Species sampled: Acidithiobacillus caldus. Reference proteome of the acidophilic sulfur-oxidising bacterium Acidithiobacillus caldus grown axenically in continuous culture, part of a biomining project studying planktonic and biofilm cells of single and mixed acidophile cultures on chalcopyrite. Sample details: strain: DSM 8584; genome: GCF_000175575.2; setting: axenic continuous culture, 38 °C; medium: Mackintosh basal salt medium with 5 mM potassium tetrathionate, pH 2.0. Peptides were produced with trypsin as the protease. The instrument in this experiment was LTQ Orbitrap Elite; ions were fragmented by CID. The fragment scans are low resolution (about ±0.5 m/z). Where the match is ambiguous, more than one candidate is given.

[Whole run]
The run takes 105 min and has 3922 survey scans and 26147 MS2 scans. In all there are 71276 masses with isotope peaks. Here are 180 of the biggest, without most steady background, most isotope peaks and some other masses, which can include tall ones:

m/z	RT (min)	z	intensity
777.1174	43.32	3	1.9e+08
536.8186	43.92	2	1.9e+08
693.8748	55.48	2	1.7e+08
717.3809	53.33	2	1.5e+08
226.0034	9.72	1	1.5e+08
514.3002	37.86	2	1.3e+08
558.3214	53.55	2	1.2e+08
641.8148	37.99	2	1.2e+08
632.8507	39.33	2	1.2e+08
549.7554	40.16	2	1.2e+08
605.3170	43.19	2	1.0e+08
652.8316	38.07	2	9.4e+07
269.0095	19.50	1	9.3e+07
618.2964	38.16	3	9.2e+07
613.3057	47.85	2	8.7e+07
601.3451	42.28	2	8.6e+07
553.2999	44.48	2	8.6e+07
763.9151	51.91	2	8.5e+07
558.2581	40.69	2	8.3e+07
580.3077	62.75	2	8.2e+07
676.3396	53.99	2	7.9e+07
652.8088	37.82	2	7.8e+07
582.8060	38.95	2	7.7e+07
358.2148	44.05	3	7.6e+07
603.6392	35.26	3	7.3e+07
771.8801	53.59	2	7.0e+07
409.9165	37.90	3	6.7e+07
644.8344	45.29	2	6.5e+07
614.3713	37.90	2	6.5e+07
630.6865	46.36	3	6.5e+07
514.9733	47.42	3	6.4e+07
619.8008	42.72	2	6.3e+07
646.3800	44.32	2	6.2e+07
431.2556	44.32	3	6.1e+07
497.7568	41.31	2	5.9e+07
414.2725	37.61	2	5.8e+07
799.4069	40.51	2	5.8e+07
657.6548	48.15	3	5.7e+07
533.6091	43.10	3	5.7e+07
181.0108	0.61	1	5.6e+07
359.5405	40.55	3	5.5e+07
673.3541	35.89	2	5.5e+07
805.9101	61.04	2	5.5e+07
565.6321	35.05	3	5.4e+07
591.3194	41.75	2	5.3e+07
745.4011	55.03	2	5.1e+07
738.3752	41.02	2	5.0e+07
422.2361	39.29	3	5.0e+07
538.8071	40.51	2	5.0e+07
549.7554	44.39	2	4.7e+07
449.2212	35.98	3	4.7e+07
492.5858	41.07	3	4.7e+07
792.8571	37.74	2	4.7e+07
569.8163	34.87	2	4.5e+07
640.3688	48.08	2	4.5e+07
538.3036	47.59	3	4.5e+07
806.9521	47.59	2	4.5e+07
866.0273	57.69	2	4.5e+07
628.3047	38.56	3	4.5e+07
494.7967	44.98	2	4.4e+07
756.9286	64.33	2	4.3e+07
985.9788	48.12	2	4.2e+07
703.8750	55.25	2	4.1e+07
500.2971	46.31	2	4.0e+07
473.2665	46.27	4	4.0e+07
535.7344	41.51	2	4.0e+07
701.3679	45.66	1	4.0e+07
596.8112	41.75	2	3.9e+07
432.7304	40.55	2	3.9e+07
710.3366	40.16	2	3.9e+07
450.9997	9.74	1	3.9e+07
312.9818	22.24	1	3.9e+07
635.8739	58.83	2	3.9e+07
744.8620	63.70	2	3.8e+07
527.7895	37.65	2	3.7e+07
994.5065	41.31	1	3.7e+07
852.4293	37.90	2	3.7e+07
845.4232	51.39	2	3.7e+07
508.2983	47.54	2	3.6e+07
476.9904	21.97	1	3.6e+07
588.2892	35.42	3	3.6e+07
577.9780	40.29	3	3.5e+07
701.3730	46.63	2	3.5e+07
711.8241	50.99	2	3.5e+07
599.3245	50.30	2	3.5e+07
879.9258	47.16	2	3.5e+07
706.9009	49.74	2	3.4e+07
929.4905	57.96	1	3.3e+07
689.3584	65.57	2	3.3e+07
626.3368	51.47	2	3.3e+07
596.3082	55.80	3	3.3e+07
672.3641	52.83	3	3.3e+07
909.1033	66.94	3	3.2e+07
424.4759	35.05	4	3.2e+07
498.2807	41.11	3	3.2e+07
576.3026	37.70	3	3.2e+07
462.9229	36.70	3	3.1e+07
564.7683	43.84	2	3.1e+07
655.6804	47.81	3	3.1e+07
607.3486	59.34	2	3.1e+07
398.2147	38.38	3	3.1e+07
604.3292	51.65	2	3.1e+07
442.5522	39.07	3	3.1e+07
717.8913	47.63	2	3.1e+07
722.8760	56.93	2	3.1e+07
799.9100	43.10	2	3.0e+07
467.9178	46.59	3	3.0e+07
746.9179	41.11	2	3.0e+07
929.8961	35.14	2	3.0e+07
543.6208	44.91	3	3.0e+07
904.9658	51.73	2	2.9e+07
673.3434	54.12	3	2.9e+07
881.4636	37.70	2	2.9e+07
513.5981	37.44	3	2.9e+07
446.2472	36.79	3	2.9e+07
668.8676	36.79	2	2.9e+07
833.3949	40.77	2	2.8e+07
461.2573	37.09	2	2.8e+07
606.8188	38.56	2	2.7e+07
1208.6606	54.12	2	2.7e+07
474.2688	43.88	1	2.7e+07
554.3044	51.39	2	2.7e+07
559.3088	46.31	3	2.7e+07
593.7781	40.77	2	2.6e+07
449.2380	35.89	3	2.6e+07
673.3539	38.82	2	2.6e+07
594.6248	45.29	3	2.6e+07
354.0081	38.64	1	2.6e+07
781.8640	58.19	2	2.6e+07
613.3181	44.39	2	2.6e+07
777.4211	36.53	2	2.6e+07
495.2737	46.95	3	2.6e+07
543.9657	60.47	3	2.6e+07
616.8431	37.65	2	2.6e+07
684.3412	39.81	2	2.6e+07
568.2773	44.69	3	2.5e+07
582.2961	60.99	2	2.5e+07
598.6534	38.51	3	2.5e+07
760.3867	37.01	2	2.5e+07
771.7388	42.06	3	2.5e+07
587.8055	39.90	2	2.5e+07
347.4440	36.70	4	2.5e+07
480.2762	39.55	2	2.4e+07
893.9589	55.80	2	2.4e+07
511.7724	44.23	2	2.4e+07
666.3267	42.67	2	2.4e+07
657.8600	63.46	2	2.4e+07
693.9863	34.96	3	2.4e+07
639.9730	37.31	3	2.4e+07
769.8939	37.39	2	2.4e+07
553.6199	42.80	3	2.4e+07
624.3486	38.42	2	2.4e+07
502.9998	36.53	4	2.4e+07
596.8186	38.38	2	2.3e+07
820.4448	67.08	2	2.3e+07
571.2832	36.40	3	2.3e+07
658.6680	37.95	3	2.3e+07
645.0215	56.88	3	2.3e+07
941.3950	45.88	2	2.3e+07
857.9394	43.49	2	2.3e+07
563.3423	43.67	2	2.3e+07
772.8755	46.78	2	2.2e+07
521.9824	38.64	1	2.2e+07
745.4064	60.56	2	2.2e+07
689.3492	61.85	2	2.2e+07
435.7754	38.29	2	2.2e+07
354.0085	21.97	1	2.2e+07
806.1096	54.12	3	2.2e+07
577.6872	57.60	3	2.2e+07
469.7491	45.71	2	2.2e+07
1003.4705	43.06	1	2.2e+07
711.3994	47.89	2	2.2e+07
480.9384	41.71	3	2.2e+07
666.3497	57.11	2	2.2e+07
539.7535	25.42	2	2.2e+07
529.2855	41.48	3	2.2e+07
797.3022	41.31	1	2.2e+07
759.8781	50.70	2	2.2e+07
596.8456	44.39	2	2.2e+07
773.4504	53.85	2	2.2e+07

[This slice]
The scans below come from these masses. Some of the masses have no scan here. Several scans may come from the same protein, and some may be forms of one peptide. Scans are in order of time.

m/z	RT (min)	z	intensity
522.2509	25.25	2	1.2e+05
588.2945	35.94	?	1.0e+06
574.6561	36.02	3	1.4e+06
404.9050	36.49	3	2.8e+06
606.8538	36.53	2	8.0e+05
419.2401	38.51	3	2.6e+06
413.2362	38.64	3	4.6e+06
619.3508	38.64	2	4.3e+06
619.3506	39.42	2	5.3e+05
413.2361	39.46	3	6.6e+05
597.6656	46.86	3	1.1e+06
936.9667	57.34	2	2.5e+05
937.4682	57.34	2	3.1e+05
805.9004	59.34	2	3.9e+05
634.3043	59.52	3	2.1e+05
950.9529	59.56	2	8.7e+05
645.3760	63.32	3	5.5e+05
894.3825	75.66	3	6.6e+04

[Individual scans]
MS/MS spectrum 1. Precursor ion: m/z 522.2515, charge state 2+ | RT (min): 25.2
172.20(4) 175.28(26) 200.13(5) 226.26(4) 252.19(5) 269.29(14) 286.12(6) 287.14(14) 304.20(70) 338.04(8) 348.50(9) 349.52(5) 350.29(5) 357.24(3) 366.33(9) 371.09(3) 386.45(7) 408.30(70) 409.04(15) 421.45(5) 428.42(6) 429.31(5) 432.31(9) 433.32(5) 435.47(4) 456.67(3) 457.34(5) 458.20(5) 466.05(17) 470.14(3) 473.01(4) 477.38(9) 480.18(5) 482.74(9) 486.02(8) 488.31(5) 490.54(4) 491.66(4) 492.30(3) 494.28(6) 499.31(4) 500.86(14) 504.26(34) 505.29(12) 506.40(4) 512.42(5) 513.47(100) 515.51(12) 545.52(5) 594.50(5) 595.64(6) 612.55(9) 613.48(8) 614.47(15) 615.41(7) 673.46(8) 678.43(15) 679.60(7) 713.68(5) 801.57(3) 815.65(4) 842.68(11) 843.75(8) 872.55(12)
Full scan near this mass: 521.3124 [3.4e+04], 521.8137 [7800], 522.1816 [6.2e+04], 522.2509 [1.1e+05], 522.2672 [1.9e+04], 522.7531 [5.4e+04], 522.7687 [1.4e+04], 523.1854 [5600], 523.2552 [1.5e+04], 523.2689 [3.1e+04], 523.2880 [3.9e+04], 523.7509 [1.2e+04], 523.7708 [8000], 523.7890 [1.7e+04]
Peak labels: 175.28 [y1], 286.12 [y2-H2O], 287.14 [y2-NH3 or y5-H2O++], 304.20 [y2], 504.26 [y4], 505.29 [y4 isotope], 513.47 [parent-H2O++]
Candidates, best first: {"MAHLSAEER": "speculative"}
From: L-threonine dehydratase (ilvA, A0A1E7YP84), if the peptide is right

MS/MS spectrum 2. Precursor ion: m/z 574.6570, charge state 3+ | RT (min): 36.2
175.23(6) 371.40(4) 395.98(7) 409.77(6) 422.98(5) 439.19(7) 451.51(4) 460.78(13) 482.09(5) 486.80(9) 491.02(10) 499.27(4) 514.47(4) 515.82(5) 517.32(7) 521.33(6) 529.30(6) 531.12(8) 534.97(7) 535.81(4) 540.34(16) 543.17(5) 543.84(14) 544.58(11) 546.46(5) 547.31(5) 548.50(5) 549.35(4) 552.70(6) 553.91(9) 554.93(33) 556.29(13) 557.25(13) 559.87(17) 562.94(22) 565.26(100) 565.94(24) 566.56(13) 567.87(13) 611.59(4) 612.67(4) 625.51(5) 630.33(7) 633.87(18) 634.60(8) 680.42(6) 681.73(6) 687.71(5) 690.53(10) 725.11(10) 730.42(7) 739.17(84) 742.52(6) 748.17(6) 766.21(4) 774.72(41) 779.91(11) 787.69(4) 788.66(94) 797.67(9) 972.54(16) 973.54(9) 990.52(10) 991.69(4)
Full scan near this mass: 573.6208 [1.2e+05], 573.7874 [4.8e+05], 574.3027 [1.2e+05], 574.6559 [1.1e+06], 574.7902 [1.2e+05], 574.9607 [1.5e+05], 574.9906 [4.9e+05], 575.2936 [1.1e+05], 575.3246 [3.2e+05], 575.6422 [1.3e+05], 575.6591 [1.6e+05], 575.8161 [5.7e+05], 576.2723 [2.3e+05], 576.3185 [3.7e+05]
Peak labels: 460.78 [y12+++], 499.27 [b4], 630.33 [b5], 633.87 [b11++], 690.53 [y12++], 739.17 [b13++], 748.17 [y13++], 779.91 [b14-NH3++ or b14-H2O++], 788.66 [b14++]
Candidates, best first: {"NIDRMPPGTRQPLVK": "good"}
From: Transporter (BAE30_11910, A0A1E7YTB8)

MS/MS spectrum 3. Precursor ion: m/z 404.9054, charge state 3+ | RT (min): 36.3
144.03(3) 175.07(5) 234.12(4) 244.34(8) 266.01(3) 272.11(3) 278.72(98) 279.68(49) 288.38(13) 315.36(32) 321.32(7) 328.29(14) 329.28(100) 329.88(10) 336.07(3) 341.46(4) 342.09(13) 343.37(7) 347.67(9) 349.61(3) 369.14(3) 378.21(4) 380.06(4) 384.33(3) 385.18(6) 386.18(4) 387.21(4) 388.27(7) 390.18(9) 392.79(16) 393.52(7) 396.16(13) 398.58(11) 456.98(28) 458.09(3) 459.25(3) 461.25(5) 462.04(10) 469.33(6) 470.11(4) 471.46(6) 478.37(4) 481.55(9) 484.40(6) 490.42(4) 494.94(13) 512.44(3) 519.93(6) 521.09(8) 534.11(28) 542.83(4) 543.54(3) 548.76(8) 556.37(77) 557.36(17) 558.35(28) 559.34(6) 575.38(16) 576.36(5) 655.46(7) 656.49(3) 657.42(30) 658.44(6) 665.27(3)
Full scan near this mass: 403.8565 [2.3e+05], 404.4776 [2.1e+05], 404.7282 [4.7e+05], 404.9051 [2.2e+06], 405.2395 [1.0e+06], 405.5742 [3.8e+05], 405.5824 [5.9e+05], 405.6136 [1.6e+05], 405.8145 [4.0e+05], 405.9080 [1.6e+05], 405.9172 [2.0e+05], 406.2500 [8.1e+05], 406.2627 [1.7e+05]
Peak labels: 175.07 [y1], 278.72 [y5++], 328.29 [y6++], 329.28 [b6++], 459.25 [y4], 556.37 [y5], 557.36 [y5 isotope], 558.35 [b5], 559.34 [b5 isotope], 655.46 [y6], 656.49 [y6 isotope], 657.42 [b6], 658.44 [b6 isotope]
Candidates, best first: {"HIHVAVPANVR": "firm"}
From: Persulfide dioxygenase (pdo, A0A2P9DTT9)

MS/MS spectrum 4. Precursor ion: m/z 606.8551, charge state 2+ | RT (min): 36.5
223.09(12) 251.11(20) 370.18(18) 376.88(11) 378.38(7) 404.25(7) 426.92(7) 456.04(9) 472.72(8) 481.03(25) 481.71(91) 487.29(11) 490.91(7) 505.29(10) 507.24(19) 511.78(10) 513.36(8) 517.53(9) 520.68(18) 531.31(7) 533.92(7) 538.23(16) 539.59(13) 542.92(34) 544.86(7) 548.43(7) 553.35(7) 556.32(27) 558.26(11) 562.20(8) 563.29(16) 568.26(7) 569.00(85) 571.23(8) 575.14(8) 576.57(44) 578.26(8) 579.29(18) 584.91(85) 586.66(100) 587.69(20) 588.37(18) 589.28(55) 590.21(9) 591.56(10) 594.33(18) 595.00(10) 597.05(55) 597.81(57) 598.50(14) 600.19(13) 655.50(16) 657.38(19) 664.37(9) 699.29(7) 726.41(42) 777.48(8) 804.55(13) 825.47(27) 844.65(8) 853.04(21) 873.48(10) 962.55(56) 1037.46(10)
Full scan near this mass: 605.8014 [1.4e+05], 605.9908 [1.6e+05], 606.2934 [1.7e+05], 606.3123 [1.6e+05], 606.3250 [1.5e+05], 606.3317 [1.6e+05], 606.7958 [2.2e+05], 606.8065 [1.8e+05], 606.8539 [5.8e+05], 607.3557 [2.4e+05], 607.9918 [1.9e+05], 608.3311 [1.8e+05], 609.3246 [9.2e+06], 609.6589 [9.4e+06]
The same neutral mass as scan 3, in a different charge state and at about the same time. Recurring here: that scan's b5, b6, y5 and y6.
Peak labels: 223.09 [a2], 251.11 [b2], 370.18 [b3-H2O or y3-H2O], 481.71 [y9++], 487.29 [b4], 556.32 [y5], 558.26 [b5], 597.81 [parent-H2O++], 655.50 [y6], 657.38 [b6], 726.41 [y7], 825.47 [y8 or b8], 962.55 [y9]
Candidates, best first: {"HIHVAVPANVR": "firm"}
From: Persulfide dioxygenase (pdo, A0A2P9DTT9)

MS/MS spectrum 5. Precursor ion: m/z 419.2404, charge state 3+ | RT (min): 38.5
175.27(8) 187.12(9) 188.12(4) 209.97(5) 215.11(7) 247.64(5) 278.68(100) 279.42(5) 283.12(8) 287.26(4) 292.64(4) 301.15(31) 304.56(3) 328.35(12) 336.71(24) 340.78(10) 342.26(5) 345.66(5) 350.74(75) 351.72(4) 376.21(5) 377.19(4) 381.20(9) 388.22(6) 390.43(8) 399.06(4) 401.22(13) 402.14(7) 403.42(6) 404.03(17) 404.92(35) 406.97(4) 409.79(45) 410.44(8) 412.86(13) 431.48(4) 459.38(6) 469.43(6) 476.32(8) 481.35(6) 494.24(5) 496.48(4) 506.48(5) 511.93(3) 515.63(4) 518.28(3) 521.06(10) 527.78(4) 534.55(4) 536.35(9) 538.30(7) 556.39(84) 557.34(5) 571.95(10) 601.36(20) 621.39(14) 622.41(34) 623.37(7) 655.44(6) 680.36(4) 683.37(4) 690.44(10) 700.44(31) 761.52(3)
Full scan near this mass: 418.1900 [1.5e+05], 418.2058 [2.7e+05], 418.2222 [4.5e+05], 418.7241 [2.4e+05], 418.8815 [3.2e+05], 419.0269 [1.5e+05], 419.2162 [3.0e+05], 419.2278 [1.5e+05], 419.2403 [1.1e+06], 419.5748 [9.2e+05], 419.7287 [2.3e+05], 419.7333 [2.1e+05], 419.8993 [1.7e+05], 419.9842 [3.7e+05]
Compared with scan 4, the neutral mass is about 43.00 Da heavier. Shared peaks include scan 4's y5 and y6. Shifted by that mass: that scan's b5 to 601.36, b6 to 700.44.
Peak labels: 175.27 [y1], 278.68 [y5++], 301.15 [b5++], 328.35 [y6++ or b9+++], 350.74 [b6++], 388.22 [y3], 390.43 [b7-H2O++], 459.38 [y4], 556.39 [y5], 557.34 [y5 isotope], 601.36 [b5], 655.44 [y6], 700.44 [b6]
Candidates, best first: {"[Carbamyl]-HIHVAVPANVR": "fair"}
From: Persulfide dioxygenase (pdo, A0A2P9DTT9), if the peptide is right

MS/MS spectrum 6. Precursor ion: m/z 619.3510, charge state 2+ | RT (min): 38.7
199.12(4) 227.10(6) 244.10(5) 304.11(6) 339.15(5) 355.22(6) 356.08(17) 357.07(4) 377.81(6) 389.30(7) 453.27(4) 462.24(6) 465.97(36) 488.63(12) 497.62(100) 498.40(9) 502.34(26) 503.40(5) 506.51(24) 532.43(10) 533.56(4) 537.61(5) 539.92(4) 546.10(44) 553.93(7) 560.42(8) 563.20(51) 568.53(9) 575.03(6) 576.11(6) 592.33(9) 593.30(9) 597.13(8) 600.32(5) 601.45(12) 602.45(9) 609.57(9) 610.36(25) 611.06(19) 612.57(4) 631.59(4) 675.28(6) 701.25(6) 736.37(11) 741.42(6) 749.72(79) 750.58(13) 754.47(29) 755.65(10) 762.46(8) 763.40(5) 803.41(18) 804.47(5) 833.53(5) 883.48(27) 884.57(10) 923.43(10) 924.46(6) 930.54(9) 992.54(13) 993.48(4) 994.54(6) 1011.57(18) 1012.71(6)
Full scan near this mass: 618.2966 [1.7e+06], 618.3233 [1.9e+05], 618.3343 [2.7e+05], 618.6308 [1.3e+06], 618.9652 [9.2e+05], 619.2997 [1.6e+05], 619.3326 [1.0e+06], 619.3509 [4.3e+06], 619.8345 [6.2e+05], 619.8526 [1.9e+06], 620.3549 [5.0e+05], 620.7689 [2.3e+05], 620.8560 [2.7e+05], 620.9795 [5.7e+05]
Peak labels: 199.12 [a2], 227.10 [b2], 355.22 [b3], 377.81 [y6++], 389.30 [y3], 502.34 [y4], 503.40 [y4 isotope], 506.51 [y8++], 532.43 [b9++], 563.20 [y9++], 600.32 [y5-NH3], 610.36 [parent-H2O++], 736.37 [b6], 754.47 [y6], 755.65 [y6 isotope], 883.48 [y7], 884.57 [y7 isotope], 994.54 [y8-NH3], 1011.57 [y8], 1012.71 [y8 isotope]
Candidates, best first: {"ILQEHDLTLR": "firm"}
From: Persulfide dioxygenase (pdo, A0A2P9DTT9)

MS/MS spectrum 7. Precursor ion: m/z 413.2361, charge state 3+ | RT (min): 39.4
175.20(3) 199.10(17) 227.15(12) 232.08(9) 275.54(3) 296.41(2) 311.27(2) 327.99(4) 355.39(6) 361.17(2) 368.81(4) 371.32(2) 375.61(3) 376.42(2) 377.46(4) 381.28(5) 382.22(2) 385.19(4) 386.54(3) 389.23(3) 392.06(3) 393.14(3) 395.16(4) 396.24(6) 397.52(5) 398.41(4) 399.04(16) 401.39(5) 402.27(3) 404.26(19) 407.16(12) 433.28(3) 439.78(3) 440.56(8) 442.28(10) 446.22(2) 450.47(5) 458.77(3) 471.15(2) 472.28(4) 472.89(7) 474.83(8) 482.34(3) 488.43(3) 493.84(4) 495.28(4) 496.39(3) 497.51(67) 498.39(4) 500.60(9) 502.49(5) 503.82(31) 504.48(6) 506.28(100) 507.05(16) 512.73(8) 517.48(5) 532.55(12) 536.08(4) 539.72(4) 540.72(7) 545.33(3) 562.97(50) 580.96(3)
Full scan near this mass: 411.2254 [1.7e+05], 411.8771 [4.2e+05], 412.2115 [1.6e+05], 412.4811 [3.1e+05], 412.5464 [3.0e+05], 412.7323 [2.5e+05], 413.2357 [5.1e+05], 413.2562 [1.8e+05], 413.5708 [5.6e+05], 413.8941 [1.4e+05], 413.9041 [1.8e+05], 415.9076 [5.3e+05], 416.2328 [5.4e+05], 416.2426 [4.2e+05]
Same neutral mass as scan 6, at another charge. Recurring here: that scan's b2, b9++, y3, y8++ and y9++.
Peak labels: 175.20 [y1], 199.10 [a2], 227.15 [b2], 389.23 [y3], 442.28 [y7++], 497.51 [y8-H2O++], 506.28 [y8++], 532.55 [b9++], 562.97 [y9++]
Candidates, best first: {"ILQEHDLTLR": "firm"}
From: Persulfide dioxygenase (pdo, A0A2P9DTT9)

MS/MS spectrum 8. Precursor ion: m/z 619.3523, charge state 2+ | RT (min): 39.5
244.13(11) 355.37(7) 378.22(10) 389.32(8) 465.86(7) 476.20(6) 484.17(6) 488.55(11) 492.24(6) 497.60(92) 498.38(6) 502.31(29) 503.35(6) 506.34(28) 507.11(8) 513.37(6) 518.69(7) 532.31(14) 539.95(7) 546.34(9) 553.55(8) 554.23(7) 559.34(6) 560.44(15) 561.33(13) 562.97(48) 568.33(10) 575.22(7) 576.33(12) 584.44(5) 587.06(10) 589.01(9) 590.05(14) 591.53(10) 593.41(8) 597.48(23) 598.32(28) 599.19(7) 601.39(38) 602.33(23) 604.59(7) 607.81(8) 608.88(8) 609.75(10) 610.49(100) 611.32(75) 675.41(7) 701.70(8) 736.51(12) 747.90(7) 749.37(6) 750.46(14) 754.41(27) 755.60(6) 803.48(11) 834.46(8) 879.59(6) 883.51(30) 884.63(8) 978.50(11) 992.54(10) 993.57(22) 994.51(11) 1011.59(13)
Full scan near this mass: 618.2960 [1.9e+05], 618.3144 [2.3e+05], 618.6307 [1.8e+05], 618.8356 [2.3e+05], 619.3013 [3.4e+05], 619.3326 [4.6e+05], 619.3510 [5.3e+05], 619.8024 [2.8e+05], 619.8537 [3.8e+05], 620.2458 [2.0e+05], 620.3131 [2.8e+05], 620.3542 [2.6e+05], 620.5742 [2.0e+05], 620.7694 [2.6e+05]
The same precursor as scan 6. Shared peaks include that scan's b3, y3, y4, y6, y7, y8, y8++ and y9++.
Peak labels: 355.37 [b3], 389.32 [y3], 502.31 [y4], 503.35 [y4 isotope], 506.34 [y8++], 562.97 [y9++], 593.41 [a5], 610.49 [parent-H2O++], 736.51 [b6 or y6-H2O], 754.41 [y6], 755.60 [y6 isotope], 883.51 [y7], 884.63 [y7 isotope], 993.57 [y8-H2O], 994.51 [y8-H2O isotope], 1011.59 [y8]
Candidates, best first: {"ILQEHDLTLR": "firm"}
From: Persulfide dioxygenase (pdo, A0A2P9DTT9)

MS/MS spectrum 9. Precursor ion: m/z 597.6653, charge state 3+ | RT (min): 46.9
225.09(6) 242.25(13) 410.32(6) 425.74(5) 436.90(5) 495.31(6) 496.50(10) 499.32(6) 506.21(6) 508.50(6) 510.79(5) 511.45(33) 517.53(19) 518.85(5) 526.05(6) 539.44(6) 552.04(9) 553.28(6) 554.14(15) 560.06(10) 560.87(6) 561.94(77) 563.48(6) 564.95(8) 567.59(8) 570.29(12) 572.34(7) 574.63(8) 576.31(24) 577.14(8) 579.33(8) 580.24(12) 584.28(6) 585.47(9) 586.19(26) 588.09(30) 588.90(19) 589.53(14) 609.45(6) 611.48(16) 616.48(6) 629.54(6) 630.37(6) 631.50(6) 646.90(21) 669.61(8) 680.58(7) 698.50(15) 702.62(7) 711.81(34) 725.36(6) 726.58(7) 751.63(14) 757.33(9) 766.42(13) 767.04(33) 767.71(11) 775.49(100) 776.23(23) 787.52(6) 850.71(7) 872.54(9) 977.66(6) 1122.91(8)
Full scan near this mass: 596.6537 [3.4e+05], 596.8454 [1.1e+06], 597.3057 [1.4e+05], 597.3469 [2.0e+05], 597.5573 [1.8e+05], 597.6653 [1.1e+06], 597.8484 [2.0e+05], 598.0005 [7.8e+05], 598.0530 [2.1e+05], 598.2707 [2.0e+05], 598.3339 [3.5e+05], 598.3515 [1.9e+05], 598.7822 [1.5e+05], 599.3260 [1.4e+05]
Peak labels: 225.09 [b2-NH3], 242.25 [b2], 499.32 [b4], 511.45 [y14-H2O+++], 517.53 [y14+++], 560.06 [y15+++], 561.94 [y10++], 570.29 [b5], 572.34 [y5-NH3], 589.53 [y5], 611.48 [y11++], 646.90 [y12++], 711.81 [y13++], 726.58 [y6], 766.42 [b7], 775.49 [y14++]
Candidates, best first: {"LQQEAVPEGIHVTLTR": "firm"}
From: Transporter (BAE30_11910, A0A1E7YTB8)

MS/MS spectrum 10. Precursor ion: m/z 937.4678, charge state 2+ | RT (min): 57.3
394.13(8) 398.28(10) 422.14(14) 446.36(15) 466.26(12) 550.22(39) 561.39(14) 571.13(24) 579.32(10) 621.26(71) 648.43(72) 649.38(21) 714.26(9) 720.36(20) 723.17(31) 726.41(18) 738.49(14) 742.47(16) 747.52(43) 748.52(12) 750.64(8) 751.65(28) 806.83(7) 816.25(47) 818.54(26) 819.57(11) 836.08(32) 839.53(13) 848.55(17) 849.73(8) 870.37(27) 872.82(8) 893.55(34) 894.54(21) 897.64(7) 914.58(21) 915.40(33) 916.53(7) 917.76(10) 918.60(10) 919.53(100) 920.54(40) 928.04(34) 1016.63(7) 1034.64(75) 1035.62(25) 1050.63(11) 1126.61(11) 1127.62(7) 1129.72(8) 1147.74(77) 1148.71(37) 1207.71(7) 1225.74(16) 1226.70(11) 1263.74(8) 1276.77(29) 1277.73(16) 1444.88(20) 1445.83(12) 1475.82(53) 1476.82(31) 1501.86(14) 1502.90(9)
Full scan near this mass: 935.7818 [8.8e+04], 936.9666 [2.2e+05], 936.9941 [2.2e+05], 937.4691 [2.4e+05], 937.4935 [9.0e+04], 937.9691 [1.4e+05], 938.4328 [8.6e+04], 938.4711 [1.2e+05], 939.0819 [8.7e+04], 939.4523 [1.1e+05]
Peak labels: 446.36 [y4], 561.39 [y5], 579.32 [b6-H2O], 648.43 [y6], 649.38 [y6 isotope], 723.17 [y14++], 726.41 [b7], 747.52 [y7], 748.52 [y7 isotope], 751.65 [y15++], 816.25 [y16++], 818.54 [y8], 819.57 [y8 isotope], 839.53 [b8], 919.53 [y9], 920.54 [y9 isotope], 928.04 [parent-H2O++], 1016.63 [y10-H2O], 1034.64 [y10], 1035.62 [y10 isotope], 1126.61 [b11], 1127.62 [b11 isotope], 1129.72 [y11-H2O], 1147.74 [y11], 1148.71 [y11 isotope], 1207.71 [b12-H2O], 1225.74 [b12], 1226.70 [b12 isotope], 1276.77 [y12], 1277.73 [y12 isotope], 1444.88 [y14], 1445.83 [y14 isotope], 1501.86 [y15], 1502.90 [y15 isotope]
Candidates, best first: {"IEEGPAELDTAVSDTLGR via the M+1 peak": "firm"}
From: Transporter (BAE30_11910, A0A1E7YTB8)

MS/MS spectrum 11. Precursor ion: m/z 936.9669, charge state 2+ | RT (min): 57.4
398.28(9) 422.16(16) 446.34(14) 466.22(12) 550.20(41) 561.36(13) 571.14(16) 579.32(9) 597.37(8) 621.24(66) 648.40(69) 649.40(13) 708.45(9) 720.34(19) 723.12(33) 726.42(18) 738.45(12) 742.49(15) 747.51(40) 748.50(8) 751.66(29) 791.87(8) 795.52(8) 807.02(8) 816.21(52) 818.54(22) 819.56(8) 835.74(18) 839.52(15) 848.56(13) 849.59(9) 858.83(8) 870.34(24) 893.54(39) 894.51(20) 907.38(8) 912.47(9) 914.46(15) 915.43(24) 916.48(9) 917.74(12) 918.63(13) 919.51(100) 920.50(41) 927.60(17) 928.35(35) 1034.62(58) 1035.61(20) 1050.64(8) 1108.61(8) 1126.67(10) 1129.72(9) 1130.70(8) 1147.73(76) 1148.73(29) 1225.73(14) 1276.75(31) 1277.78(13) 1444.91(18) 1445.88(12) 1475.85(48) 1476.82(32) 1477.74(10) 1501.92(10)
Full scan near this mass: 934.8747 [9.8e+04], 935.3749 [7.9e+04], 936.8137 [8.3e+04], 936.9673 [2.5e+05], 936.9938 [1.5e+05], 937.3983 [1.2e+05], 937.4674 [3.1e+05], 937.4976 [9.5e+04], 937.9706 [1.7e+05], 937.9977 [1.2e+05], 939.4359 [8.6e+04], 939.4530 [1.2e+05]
Peak labels: 446.34 [y4], 561.36 [y5], 579.32 [b6-H2O], 597.37 [b6], 648.40 [y6], 649.40 [y6 isotope], 708.45 [b7-H2O], 723.12 [y14++], 726.42 [b7], 747.51 [y7], 748.50 [y7 isotope], 751.66 [y15++], 816.21 [y16++], 818.54 [y8], 819.56 [y8 isotope], 839.52 [b8], 919.51 [y9], 920.50 [y9 isotope], 928.35 [parent-H2O++], 1034.62 [y10], 1035.61 [y10 isotope], 1108.61 [b11-H2O], 1126.67 [b11], 1129.72 [y11-H2O], 1147.73 [y11], 1148.73 [y11 isotope], 1225.73 [b12], 1276.75 [y12], 1277.78 [y12 isotope], 1444.91 [y14], 1445.88 [y14 isotope], 1501.92 [y15]
Candidates, best first: {"IEEGPAELDTAVSDTLGR": "firm"}
From: Transporter (BAE30_11910, A0A1E7YTB8)

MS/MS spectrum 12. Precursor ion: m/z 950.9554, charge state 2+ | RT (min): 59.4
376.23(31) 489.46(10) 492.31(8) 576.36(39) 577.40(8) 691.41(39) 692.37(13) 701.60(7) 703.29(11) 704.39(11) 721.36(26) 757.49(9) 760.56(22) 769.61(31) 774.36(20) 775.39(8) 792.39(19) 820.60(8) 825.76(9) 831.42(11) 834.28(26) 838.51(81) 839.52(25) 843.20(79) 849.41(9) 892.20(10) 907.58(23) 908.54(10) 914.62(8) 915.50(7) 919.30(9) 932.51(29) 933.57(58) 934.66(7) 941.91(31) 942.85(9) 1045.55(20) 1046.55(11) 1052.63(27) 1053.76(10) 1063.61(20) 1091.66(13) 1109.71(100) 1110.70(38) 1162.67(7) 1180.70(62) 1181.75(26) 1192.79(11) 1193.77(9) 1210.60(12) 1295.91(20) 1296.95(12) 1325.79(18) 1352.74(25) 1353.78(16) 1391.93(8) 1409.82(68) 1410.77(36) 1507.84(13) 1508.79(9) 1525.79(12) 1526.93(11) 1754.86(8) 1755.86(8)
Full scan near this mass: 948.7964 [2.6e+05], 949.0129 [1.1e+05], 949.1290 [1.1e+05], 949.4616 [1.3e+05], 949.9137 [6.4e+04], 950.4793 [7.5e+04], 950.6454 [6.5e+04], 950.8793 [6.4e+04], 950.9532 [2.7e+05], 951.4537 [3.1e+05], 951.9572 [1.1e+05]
Peak labels: 376.23 [y3], 489.46 [y4], 492.31 [b4], 576.36 [y5], 577.40 [y5 isotope], 691.41 [y6], 692.37 [y6 isotope], 703.29 [b7-H2O], 721.36 [b7], 760.56 [y15-H2O++], 769.61 [y15++], 774.36 [b8-H2O], 792.39 [b8], 820.60 [y7-H2O], 831.42 [b9-H2O], 838.51 [y7], 839.52 [y7 isotope], 843.20 [y16++], 849.41 [b9], 932.51 [b10-H2O], 933.57 [y8-H2O], 941.91 [parent-H2O++], 1045.55 [b11-H2O], 1052.63 [y9], 1053.76 [y9 isotope], 1063.61 [b11], 1091.66 [y10-H2O], 1109.71 [y10], 1110.70 [y10 isotope], 1162.67 [y11-H2O], 1180.70 [y11], 1181.75 [y11 isotope], 1210.60 [b12], 1352.74 [y13], 1353.78 [y13 isotope], 1409.82 [y14], 1410.77 [y14 isotope], 1507.84 [b15-H2O], 1508.79 [b15-H2O isotope], 1525.79 [b15], 1526.93 [b15 isotope], 1754.86 [b17], 1755.86 [b17 isotope]
Candidates, best first: {"TDFQGGDAGTLFDSITQK": "firm"}
From: Persulfide dioxygenase (pdo, A0A2P9DTT9)

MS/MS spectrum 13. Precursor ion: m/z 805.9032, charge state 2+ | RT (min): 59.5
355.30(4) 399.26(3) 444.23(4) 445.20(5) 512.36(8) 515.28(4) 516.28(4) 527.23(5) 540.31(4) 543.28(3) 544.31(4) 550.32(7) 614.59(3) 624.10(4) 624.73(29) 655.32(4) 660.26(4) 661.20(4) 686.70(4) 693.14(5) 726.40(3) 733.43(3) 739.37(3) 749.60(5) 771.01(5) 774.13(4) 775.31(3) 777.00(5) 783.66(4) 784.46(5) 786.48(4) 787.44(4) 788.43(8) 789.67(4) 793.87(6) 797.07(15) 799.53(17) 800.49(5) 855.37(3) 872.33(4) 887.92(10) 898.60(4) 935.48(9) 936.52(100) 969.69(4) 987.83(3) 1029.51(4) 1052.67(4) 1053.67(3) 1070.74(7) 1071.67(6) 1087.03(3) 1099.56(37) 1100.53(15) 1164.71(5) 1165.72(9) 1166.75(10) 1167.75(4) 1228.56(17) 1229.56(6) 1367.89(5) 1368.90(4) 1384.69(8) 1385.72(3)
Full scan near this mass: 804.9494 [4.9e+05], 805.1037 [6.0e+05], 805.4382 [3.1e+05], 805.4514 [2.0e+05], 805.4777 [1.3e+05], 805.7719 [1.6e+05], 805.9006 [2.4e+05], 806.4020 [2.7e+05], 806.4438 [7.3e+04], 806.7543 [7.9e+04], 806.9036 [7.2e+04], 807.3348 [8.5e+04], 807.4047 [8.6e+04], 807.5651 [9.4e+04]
Peak labels: 355.30 [a4], 512.36 [b5], 540.31 [y4], 550.32 [y9++], 655.32 [y5], 726.40 [y6], 797.07 [parent-H2O++], 855.37 [y7], 1099.56 [y9], 1100.53 [y9 isotope], 1228.56 [y10], 1229.56 [y10 isotope], 1384.69 [y12], 1385.72 [y12 isotope]
Candidates, best first: {"IIGVEPFEADAMYR": "firm"}
From: L-threonine dehydratase (ilvA, A0A1E7YP84)

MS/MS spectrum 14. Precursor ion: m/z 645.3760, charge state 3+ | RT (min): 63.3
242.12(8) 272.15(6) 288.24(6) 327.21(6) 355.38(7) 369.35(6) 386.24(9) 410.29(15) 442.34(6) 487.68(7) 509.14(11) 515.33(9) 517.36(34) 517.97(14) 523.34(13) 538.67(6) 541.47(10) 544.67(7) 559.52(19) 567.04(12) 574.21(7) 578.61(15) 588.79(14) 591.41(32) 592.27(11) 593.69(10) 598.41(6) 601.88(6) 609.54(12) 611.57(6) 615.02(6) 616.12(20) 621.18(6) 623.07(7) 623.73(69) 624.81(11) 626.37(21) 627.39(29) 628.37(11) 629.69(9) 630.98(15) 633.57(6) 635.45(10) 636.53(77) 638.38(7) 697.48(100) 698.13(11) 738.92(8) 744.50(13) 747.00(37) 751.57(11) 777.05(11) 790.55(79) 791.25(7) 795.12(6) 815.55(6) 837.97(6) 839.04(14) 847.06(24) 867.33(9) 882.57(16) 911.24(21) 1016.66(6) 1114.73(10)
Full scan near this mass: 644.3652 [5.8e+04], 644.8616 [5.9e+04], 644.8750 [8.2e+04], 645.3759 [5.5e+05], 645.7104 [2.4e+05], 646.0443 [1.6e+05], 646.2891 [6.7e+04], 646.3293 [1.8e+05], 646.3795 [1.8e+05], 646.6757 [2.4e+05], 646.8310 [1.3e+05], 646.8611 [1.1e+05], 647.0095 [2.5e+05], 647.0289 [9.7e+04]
Peak labels: 242.12 [b3], 288.24 [y2], 327.21 [a4], 355.38 [b4], 442.34 [b5], 523.34 [b6-H2O], 541.47 [b6], 588.79 [y16+++], 591.41 [y10++], 638.38 [b7], 697.48 [y12++], 747.00 [y13++], 790.55 [y14++], 837.97 [y15-H2O++], 847.06 [y15++], 882.57 [y16++], 911.24 [y17++]
Candidates, best first: {"IGALSVPDAREPVDIILR": "firm"}
From: Transporter (BAE30_11910, A0A1E7YTB8)

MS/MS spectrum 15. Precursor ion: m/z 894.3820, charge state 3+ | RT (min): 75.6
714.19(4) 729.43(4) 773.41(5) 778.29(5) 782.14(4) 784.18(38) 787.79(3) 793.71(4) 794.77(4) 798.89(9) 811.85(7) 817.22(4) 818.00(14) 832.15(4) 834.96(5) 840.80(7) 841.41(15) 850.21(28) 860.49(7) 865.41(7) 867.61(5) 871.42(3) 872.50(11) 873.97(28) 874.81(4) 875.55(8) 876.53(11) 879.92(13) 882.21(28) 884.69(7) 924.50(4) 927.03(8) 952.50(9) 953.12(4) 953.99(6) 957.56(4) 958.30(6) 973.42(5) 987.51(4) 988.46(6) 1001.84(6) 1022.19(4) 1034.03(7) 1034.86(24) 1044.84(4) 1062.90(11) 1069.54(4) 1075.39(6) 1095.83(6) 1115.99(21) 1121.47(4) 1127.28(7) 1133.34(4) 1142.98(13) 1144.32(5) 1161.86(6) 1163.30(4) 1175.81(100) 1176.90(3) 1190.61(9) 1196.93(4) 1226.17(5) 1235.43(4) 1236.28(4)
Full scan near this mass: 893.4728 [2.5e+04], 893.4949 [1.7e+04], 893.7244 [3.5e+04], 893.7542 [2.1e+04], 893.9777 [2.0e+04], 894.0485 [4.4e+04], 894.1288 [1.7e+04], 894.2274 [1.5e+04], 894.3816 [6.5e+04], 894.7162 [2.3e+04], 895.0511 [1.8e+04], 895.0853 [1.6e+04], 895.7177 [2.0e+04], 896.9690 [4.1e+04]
Peak labels: no assignments
Candidates, best first: no peptide assigned

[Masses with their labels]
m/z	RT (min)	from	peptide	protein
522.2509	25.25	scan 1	MAHLSAEER (only a guess)	ilvA, if the peptide is right
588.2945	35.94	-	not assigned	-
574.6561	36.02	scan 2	NIDRMPPGTRQPLVK	Transporter (A0A1E7YTB8)
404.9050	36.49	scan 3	HIHVAVPANVR	pdo
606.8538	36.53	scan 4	HIHVAVPANVR	pdo
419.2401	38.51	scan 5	[Carbamyl]-HIHVAVPANVR (uncertain)	pdo, if the peptide is right
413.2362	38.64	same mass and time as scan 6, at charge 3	ILQEHDLTLR	pdo
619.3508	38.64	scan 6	ILQEHDLTLR	pdo
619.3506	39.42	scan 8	ILQEHDLTLR	pdo
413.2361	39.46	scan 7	ILQEHDLTLR	pdo
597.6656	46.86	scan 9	LQQEAVPEGIHVTLTR	Transporter (A0A1E7YTB8)
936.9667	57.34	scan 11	IEEGPAELDTAVSDTLGR	Transporter (A0A1E7YTB8)
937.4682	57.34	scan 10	IEEGPAELDTAVSDTLGR via the M+1 peak	Transporter (A0A1E7YTB8)
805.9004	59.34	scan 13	IIGVEPFEADAMYR	ilvA
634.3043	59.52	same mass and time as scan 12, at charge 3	TDFQGGDAGTLFDSITQK	pdo
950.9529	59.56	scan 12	TDFQGGDAGTLFDSITQK	pdo
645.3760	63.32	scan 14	IGALSVPDAREPVDIILR	Transporter (A0A1E7YTB8)
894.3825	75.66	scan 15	not assigned	-

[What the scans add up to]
- Scans 2, 9, 10, 11 and 14: 4 peptides of Transporter (BAE30_11910, A0A1E7YTB8). These scans cover residues 125-139, 270-287, 328-343 and 797-814 of its 1095 residues.
- Scans 3, 4, 6, 7, 8 and 12: 3 peptides of Persulfide dioxygenase (pdo, A0A2P9DTT9). These scans cover residues 42-51, 140-157 and 213-223 of its 247 residues. Scan 5 may belong here too.